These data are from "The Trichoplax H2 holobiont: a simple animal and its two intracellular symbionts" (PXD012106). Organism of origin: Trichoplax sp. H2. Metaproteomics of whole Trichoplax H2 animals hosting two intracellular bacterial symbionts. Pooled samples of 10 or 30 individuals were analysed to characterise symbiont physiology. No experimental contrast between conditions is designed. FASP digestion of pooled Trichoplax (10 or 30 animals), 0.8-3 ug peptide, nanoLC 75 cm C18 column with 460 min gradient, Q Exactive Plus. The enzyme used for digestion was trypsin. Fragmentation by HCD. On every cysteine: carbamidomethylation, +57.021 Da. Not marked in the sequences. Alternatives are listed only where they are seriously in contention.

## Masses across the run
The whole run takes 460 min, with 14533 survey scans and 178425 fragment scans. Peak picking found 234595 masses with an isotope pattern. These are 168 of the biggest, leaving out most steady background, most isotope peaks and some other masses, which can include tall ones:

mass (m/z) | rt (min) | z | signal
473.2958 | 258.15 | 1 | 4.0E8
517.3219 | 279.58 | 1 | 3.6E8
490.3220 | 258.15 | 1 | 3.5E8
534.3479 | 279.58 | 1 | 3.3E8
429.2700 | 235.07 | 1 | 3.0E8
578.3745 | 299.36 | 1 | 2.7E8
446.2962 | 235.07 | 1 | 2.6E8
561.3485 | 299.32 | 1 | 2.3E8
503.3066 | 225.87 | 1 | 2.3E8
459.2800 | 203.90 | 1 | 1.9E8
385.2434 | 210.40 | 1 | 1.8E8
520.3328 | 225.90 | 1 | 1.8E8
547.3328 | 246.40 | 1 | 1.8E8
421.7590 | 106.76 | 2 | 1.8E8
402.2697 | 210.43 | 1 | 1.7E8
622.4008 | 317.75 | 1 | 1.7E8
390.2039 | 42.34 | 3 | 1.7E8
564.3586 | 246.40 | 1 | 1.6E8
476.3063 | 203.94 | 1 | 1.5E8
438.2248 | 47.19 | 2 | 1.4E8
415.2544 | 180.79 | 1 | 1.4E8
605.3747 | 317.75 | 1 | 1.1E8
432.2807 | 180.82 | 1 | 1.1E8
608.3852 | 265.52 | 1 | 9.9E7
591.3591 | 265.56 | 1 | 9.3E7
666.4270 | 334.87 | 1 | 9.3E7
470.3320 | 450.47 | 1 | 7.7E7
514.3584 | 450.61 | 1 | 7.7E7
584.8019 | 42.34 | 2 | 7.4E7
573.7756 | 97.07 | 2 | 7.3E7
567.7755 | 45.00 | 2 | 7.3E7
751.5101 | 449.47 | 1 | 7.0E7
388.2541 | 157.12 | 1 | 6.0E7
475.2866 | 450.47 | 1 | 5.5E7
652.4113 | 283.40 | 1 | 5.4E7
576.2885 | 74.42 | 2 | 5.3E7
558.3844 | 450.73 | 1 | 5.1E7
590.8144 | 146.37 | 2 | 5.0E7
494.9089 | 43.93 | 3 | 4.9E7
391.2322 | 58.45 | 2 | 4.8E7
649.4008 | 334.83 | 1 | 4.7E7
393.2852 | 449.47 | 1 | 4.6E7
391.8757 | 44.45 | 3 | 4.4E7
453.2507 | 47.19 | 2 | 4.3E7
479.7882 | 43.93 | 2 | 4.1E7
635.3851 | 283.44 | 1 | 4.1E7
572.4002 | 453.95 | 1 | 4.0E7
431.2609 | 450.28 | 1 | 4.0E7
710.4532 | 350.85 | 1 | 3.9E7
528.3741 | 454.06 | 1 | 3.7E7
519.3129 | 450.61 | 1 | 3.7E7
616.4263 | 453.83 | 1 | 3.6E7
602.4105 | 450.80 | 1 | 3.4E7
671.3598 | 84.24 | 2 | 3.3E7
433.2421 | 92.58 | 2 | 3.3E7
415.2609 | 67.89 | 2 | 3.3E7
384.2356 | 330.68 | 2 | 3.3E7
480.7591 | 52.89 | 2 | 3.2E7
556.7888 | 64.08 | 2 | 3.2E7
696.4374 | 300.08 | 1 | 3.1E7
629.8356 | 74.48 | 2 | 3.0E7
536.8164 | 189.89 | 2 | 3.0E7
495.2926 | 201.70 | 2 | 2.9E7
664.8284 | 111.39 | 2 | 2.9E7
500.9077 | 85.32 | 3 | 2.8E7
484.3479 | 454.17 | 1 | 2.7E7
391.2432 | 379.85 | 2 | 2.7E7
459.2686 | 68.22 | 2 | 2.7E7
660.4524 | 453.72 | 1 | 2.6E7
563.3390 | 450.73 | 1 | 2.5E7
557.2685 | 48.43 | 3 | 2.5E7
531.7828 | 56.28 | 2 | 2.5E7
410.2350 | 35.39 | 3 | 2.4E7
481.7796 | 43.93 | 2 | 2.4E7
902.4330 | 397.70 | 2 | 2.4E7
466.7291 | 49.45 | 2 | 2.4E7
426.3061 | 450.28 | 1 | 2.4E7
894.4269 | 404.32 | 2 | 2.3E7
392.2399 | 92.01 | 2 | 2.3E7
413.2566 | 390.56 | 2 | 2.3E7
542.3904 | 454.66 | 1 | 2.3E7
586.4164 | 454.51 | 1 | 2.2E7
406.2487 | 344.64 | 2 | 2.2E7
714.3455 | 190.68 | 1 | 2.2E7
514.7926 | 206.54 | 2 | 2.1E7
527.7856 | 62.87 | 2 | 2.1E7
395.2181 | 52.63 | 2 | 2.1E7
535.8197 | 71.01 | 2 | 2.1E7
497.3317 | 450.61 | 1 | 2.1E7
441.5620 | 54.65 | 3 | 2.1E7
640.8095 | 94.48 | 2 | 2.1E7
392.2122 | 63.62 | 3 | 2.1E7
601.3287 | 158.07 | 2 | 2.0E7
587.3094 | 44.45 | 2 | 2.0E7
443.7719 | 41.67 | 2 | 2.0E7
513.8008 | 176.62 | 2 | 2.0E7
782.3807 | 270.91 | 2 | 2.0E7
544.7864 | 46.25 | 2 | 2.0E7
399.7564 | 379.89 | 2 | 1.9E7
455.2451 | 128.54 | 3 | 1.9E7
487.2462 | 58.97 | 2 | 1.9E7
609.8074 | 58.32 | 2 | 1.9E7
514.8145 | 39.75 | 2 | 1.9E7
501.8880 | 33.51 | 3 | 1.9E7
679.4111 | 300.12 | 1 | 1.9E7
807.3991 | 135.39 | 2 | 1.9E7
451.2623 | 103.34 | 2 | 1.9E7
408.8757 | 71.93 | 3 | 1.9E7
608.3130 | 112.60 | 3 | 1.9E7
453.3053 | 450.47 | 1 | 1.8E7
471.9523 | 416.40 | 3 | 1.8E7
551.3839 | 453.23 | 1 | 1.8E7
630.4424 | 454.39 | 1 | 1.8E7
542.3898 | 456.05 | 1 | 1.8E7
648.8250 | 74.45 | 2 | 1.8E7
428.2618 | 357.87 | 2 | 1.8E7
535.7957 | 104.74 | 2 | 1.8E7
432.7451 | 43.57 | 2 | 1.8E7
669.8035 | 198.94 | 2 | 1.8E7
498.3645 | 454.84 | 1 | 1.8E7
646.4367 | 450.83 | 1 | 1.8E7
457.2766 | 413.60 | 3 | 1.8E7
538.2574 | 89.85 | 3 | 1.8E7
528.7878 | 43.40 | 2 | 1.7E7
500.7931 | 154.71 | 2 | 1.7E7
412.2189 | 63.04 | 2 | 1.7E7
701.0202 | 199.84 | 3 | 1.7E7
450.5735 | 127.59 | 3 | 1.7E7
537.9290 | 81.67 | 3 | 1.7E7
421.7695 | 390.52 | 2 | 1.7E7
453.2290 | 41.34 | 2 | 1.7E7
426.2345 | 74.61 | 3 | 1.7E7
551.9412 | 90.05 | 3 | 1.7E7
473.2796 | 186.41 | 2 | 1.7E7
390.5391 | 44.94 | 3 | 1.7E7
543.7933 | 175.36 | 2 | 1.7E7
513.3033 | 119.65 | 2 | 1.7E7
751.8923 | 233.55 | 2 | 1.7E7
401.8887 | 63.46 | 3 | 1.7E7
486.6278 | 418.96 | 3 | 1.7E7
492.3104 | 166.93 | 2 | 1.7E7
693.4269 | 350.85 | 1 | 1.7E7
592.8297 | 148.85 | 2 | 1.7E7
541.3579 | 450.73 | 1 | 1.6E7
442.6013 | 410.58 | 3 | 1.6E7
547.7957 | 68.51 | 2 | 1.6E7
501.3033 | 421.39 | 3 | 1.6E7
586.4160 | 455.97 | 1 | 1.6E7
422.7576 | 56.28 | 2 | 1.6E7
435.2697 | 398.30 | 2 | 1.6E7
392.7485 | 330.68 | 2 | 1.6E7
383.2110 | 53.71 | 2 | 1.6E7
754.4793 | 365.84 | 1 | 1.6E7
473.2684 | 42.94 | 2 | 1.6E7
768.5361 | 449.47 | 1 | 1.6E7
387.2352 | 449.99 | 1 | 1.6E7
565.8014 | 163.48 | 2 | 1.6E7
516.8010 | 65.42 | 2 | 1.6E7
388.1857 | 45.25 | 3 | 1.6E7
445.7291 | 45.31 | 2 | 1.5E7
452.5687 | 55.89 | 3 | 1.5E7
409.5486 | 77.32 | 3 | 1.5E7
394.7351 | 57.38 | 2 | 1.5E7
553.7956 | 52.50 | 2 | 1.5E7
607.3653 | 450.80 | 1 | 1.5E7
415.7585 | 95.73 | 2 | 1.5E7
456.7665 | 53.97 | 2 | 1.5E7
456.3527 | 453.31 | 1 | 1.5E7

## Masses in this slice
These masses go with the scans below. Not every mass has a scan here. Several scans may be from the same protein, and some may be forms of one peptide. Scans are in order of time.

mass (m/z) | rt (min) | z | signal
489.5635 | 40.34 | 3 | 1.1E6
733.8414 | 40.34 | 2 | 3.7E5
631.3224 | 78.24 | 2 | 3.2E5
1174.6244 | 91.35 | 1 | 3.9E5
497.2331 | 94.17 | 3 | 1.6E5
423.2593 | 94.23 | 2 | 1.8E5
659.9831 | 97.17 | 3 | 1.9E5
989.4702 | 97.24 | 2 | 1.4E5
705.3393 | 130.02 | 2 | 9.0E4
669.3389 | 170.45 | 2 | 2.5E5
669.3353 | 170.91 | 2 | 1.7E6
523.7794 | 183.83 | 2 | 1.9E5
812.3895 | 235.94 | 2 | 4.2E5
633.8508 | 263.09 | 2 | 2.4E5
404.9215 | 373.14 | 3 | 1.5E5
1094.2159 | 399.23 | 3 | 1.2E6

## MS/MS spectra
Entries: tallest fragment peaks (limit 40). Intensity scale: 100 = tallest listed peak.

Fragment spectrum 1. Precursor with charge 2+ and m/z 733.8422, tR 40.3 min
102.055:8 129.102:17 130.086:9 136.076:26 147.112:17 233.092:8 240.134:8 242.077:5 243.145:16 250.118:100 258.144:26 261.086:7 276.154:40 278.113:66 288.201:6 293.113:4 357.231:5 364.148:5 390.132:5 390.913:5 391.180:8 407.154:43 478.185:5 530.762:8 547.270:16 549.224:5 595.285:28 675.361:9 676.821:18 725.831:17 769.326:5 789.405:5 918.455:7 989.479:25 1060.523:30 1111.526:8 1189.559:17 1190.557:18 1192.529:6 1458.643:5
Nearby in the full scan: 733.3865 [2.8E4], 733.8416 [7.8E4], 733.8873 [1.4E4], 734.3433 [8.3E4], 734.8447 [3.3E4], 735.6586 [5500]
Rank 1: NYEAAENKGVDEK (near certain)
Ion assignments: 102.06 [immonium E], 129.10 [y1-H2O], 130.09 [y1-NH3], 136.08 [immonium Y], 147.11 [y1], 243.15 [internal NK], 250.12 [a2], 258.14 [y2-H2O], 261.09 [b2-NH3], 276.15 [y2], 278.11 [b2], 293.11 [internal YE], 364.15 [internal YEA], 390.13 [b3-NH3], 391.18 [y3], 407.15 [b3], 478.19 [b4], 530.76 [y10 2+], 547.27 [y5], 549.22 [b5], 595.29 [y11 2+], 675.36 [y6], 676.82 [y12 2+], 789.41 [y7], 918.46 [y8], 989.48 [y9], 1060.52 [y10], 1189.56 [y11], 1190.56 [y11 isotope]

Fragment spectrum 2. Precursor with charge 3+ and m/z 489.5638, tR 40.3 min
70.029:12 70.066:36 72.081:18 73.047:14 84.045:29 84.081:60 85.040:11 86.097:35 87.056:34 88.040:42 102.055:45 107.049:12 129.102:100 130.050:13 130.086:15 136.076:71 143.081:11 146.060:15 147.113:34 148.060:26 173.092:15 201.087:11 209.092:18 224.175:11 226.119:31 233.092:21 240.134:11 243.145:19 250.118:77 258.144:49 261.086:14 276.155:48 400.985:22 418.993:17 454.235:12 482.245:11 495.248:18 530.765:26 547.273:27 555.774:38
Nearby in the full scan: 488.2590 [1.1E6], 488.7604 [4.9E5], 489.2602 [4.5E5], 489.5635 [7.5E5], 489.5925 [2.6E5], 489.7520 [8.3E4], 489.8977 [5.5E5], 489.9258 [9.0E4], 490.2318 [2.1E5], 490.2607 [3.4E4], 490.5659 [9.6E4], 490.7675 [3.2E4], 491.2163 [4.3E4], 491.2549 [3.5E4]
Same neutral mass as scan 1, in a different charge state and at about the same time. The peaks in common include that scan's y1, y2, y5 and y10 2+.
Rank 1: NYEAAENKGVDEK (very likely)
Ion assignments: 72.08 [immonium V], 84.05 [immonium E-H2O], 84.08 [immonium K-NH3], 87.06 [a1], 88.04 [immonium D], 102.06 [immonium E], 129.10 [y1-H2O], 130.09 [y1-NH3], 136.08 [immonium Y], 147.11 [y1], 250.12 [a2], 258.14 [y2-H2O], 261.09 [b2-NH3], 276.16 [y2], 495.25 [y9 2+], 530.77 [y10 2+], 547.27 [y5]

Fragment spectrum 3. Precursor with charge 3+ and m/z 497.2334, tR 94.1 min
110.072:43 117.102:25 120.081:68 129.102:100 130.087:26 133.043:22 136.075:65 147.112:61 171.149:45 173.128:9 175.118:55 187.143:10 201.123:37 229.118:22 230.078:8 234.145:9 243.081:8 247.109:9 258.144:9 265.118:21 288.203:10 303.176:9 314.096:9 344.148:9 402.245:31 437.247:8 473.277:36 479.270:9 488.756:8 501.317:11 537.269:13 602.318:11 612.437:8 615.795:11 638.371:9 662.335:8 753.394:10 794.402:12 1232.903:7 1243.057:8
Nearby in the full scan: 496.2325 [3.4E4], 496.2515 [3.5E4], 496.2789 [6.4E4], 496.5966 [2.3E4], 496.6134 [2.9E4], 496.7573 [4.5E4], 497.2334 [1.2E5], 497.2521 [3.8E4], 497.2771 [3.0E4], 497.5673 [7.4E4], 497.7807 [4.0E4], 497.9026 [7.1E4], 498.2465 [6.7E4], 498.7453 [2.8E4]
Rank 1: VCNDTFDHVVQR (near certain)
Ion assignments: 110.07 [immonium H], 120.08 [immonium F], 133.04 [immonium C(cam)], 175.12 [y1], 303.18 [y2], 402.25 [y3], 501.32 [y4], 615.80 [y10 2+], 638.37 [y5], 753.39 [y6]

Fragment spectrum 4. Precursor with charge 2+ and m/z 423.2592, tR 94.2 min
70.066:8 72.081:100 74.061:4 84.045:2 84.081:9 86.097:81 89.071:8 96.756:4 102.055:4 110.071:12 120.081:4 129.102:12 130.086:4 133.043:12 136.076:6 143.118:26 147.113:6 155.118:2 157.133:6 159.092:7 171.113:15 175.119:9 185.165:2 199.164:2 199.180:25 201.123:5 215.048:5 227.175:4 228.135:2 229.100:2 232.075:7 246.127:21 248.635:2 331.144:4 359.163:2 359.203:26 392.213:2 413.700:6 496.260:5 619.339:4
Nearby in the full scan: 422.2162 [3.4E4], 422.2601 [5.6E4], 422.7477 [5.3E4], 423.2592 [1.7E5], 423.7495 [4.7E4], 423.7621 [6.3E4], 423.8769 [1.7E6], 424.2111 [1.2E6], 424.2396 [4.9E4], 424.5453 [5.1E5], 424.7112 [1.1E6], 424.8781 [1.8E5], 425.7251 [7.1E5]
Rank 1: LINLSASK (very likely)
Ion assignments: 84.08 [immonium K-NH3], 86.10 [immonium L/I], 129.10 [y1-H2O], 130.09 [y1-NH3], 147.11 [y1], 199.18 [a2], 227.18 [b2], 392.21 [y4], 619.34 [y6]

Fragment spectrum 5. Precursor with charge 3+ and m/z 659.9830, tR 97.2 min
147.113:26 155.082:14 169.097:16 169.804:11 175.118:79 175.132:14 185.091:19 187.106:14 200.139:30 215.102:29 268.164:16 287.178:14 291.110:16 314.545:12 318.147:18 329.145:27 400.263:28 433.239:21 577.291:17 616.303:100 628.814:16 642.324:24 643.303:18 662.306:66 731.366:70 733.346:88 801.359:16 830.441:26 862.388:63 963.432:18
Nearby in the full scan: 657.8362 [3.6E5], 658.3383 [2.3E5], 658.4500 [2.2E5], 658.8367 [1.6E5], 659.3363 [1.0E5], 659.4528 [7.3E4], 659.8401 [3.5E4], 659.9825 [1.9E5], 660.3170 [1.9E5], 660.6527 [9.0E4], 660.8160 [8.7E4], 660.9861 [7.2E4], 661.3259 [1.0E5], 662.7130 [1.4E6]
Rank 1: VDNIQVASSTTEANDQGTK (very likely)
Ion assignments: 147.11 [y1], 187.11 [a2], 215.10 [b2], 329.15 [b3], 433.24 [y4], 662.31 [y6], 733.35 [y7], 862.39 [y8], 963.43 [y9]

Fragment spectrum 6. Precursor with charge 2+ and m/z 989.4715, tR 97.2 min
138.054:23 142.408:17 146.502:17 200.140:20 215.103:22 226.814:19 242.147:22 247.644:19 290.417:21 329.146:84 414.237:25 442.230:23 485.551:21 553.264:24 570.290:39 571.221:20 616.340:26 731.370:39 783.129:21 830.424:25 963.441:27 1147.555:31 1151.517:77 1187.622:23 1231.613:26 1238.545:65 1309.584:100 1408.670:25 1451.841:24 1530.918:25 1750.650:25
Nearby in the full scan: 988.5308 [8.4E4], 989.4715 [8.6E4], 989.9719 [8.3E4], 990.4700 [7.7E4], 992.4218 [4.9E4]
The same neutral mass as scan 5, at another charge and at about the same time. The peaks in common include scan 5's b2, b3 and y9.
Rank 1: VDNIQVASSTTEANDQGTK (very likely)
Ion assignments: 215.10 [b2], 329.15 [b3], 414.24 [a4], 442.23 [b4], 553.26 [b5-NH3], 570.29 [b5], 963.44 [y9], 1151.52 [y11], 1238.55 [y12], 1309.58 [y13]

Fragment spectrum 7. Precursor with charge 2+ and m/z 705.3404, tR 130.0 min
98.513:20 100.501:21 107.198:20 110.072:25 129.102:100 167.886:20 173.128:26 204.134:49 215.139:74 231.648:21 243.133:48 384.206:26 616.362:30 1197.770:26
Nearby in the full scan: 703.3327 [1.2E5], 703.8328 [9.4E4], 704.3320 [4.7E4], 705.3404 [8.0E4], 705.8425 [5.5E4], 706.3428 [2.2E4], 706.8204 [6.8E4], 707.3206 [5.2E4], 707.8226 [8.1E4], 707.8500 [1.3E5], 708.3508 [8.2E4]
Rank 1: IENCNYAVEIGK (very likely)
Ion assignments: 129.10 [y1-H2O], 204.13 [y2], 215.14 [a2], 243.13 [b2], 616.36 [y6]

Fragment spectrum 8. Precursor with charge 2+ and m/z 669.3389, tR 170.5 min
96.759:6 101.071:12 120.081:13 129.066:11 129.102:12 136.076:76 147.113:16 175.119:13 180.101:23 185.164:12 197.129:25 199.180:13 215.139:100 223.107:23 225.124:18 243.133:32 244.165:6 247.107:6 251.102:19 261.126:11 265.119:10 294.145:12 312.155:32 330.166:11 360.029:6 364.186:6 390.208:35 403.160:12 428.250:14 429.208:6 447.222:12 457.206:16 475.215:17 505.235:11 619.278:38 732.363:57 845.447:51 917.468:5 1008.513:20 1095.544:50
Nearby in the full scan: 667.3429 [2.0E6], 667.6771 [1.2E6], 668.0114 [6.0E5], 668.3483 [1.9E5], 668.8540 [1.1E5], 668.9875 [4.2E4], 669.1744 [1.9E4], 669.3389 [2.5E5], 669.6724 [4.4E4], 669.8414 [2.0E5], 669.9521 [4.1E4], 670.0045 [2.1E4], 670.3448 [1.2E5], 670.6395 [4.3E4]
Rank 1: EISYLLNDSGAR (near certain)
Ion assignments: 101.07 [internal GA-CO], 129.07 [internal GA], 136.08 [immonium Y], 175.12 [y1], 215.14 [a2], 223.11 [internal SY-CO], 225.12 [b2-H2O], 243.13 [b2], 251.10 [internal SY], 312.16 [b3-H2O], 330.17 [b3], 364.19 [internal ISY], 390.21 [y4], 475.22 [b4-H2O], 505.24 [y5], 619.28 [y6], 732.36 [y7], 845.45 [y8], 1008.51 [y9], 1095.54 [y10]

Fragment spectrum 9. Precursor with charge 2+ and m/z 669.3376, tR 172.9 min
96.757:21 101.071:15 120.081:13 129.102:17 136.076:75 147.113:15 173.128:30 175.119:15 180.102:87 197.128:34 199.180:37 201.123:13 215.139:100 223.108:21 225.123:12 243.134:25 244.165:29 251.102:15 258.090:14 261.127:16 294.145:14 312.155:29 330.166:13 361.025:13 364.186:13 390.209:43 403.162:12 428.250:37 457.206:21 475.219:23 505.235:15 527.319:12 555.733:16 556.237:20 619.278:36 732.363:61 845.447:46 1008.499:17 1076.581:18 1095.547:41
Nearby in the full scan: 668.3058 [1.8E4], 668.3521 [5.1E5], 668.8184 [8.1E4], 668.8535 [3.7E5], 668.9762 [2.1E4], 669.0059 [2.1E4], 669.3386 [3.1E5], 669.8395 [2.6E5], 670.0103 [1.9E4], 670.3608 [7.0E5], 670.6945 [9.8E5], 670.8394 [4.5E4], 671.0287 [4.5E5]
Same precursor as scan 8, but 2 min later. The peaks in common include that scan's b3, y1, y4, y5, y6, y7, y8 and y10.
Rank 1: EISYLLNDSGAR (near certain)
Ion assignments: 136.08 [immonium Y], 173.13 [internal IS-CO], 175.12 [y1], 201.12 [internal IS], 215.14 [a2], 223.11 [internal SY-CO], 225.12 [b2-H2O], 243.13 [b2], 251.10 [internal SY], 312.16 [b3-H2O], 330.17 [b3], 364.19 [internal ISY], 390.21 [y4], 475.22 [b4-H2O], 505.24 [y5], 619.28 [y6], 732.36 [y7], 845.45 [y8], 1095.55 [y10]

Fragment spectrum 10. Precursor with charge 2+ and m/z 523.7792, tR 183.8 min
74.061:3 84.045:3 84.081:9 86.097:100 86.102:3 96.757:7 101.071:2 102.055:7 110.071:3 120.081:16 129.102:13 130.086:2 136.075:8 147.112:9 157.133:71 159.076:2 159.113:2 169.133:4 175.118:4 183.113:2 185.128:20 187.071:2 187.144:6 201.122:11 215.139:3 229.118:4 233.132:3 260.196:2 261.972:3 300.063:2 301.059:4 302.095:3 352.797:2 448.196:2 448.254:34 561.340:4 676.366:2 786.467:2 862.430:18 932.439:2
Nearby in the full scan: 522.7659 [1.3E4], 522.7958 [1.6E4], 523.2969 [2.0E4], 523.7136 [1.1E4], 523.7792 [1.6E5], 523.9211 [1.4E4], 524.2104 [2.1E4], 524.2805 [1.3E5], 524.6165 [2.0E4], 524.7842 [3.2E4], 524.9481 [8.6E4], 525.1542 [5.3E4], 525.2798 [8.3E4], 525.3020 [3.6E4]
Rank 1: ALGEDIPGFK (near certain)
Ion assignments: 84.05 [immonium E-H2O], 84.08 [immonium K-NH3], 86.10 [immonium L/I], 102.06 [immonium E], 120.08 [immonium F], 129.10 [y1-H2O], 130.09 [y1-NH3], 147.11 [y1], 157.13 [a2], 159.08 [internal GE-CO], 185.13 [b2], 187.07 [internal GE], 201.12 [internal DI-CO], 229.12 [internal DI], 302.10 [internal GED], 448.25 [y4], 561.34 [y5], 676.37 [y6], 862.43 [y8]

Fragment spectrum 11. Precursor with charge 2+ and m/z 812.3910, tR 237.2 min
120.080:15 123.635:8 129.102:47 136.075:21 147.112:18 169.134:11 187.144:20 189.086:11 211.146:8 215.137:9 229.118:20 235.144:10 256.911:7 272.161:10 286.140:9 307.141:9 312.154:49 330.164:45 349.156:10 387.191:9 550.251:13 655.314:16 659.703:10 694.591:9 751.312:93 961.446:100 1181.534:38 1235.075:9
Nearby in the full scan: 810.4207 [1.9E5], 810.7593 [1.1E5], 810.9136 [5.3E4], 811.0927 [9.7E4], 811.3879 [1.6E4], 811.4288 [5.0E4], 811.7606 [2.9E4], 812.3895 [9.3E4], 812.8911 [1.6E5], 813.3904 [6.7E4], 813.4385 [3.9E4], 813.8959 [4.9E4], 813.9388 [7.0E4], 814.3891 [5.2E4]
Rank 1: IDTIGYPLPSMECK (near certain)
Ion assignments: 129.10 [y1-H2O], 136.08 [immonium Y], 147.11 [y1], 187.14 [internal TI-CO], 215.14 [internal TI], 229.12 [b2], 272.16 [internal TIG], 307.14 [y2], 312.15 [b3-H2O], 330.16 [b3], 655.31 [internal PLPSME], 751.31 [y6], 961.45 [y8], 1181.53 [y10]

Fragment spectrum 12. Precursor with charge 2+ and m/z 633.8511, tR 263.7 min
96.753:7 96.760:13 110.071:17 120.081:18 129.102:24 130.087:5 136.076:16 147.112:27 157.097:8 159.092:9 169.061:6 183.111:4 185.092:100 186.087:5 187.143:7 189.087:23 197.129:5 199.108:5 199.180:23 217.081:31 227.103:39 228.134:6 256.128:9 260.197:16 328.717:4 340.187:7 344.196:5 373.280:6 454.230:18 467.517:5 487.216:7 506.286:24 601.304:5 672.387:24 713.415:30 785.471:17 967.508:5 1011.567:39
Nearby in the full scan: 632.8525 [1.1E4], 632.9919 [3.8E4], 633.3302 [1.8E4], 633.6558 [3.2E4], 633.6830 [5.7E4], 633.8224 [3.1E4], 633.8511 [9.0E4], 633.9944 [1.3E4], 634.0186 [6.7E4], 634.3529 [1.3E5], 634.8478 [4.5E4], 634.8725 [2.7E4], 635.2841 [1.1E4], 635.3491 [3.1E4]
Rank 1: [Acetyl]-AAAPELPESIVK (very likely)
Ion assignments: 129.10 [y1-H2O], 130.09 [y1-NH3], 147.11 [y1], 157.10 [a2], 185.09 [b2], 189.09 [internal ES-CO], 199.11 [internal PE-CO], 217.08 [internal ES], 227.10 [internal PE], 228.13 [a3], 256.13 [b3], 340.19 [internal PEL], 506.29 [y9 2+], 672.39 [y6], 785.47 [y7], 1011.57 [y9]

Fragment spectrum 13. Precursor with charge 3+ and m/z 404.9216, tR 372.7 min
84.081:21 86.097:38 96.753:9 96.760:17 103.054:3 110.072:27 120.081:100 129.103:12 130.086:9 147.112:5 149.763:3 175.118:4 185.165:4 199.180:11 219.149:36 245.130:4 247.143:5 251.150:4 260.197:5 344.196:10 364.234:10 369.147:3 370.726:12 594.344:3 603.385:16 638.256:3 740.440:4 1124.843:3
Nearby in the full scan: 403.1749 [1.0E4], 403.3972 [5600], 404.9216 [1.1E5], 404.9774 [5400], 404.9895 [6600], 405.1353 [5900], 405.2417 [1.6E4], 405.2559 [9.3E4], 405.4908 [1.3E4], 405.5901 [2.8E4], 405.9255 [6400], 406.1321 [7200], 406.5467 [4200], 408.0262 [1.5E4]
Rank 1: FVILHPFVIK (near certain)
Ion assignments: 84.08 [immonium K-NH3], 86.10 [immonium L/I], 110.07 [immonium H], 120.08 [immonium F], 129.10 [y1-H2O], 130.09 [y1-NH3], 147.11 [y1], 219.15 [a2], 245.13 [internal PF], 247.14 [b2], 251.15 [internal LH], 260.20 [y2], 344.20 [internal PFV], 364.23 [internal ILH], 370.73 [y6 2+], 603.39 [y5], 740.44 [y6]

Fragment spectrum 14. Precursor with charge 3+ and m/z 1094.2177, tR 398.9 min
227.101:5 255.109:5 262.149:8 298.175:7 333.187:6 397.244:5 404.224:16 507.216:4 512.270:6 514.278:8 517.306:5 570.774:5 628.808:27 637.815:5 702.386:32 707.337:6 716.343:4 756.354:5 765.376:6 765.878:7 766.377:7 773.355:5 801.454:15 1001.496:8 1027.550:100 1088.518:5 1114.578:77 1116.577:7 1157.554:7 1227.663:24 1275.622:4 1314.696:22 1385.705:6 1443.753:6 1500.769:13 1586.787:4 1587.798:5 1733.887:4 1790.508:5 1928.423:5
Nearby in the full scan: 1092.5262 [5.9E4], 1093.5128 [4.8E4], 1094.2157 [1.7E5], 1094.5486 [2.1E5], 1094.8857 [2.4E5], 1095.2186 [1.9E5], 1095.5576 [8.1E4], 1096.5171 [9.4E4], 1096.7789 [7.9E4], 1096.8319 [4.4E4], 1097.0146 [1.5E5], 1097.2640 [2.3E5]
Rank 1: SPLVDNFDLSSVSSVFSGGASLSPEVGQLAASR (near certain)
Ion assignments: 227.10 [internal PE], 262.15 [y2], 298.18 [b3], 333.19 [y3], 397.24 [b4], 404.22 [y4], 512.27 [b5], 514.28 [y10 2+], 517.31 [y5], 702.39 [y7], 756.35 [b7-NH3], 801.45 [y8], 1001.50 [b9], 1027.55 [y10], 1088.52 [b10], 1114.58 [y11], 1157.55 [b11-H2O], 1227.66 [y12], 1314.70 [y13], 1733.89 [y18]

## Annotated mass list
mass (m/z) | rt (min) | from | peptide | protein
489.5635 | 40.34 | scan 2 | NYEAAENKGVDEK | 4-coumarate--CoA ligase (B3S1W0)
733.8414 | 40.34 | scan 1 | NYEAAENKGVDEK | 4-coumarate--CoA ligase (B3S1W0)
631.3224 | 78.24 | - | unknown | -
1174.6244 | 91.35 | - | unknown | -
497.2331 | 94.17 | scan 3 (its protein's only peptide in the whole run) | VCNDTFDHVVQR | WH2 domain-containing protein (B3RZ44) (rests on one peptide)
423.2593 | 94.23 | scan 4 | LINLSASK | Fimbrin (B3S5U7)
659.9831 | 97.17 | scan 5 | VDNIQVASSTTEANDQGTK | Fimbrin (B3S5U7)
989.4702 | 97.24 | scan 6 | VDNIQVASSTTEANDQGTK | Fimbrin (B3S5U7)
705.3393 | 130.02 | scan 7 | IENCNYAVEIGK | Fimbrin (B3S5U7)
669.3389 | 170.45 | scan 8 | EISYLLNDSGAR | 4-coumarate--CoA ligase (B3S1W0)
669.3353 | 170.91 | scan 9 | EISYLLNDSGAR | 4-coumarate--CoA ligase (B3S1W0)
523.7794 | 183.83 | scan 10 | ALGEDIPGFK | Fimbrin (B3S5U7)
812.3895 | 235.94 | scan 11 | IDTIGYPLPSMECK | 4-coumarate--CoA ligase (B3S1W0)
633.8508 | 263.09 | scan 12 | [Acetyl]-AAAPELPESIVK | Fimbrin (B3S5U7)
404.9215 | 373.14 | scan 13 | FVILHPFVIK | 4-coumarate--CoA ligase (B3S1W0)
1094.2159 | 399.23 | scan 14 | SPLVDNFDLSSVSSVFSGGASLSPEVGQLAASR | 4-coumarate--CoA ligase (B3S1W0)

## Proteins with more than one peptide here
- Scans 1, 2, 8, 9, 11, 13 and 14: 5 peptides of 4-coumarate--CoA ligase (TRIADDRAFT_37979, B3S1W0, Trichoplax adhaerens). These scans cover residues 58-92, 235-267 and 295-308 of its 478 residues.
- Scans 4, 5, 6, 7, 10 and 12: 5 peptides of Fimbrin (TRIADDRAFT_59481, B3S5U7, Trichoplax adhaerens). These scans cover residues 2-13, 41-50, 94-112, 165-172 and 448-459 of its 616 residues.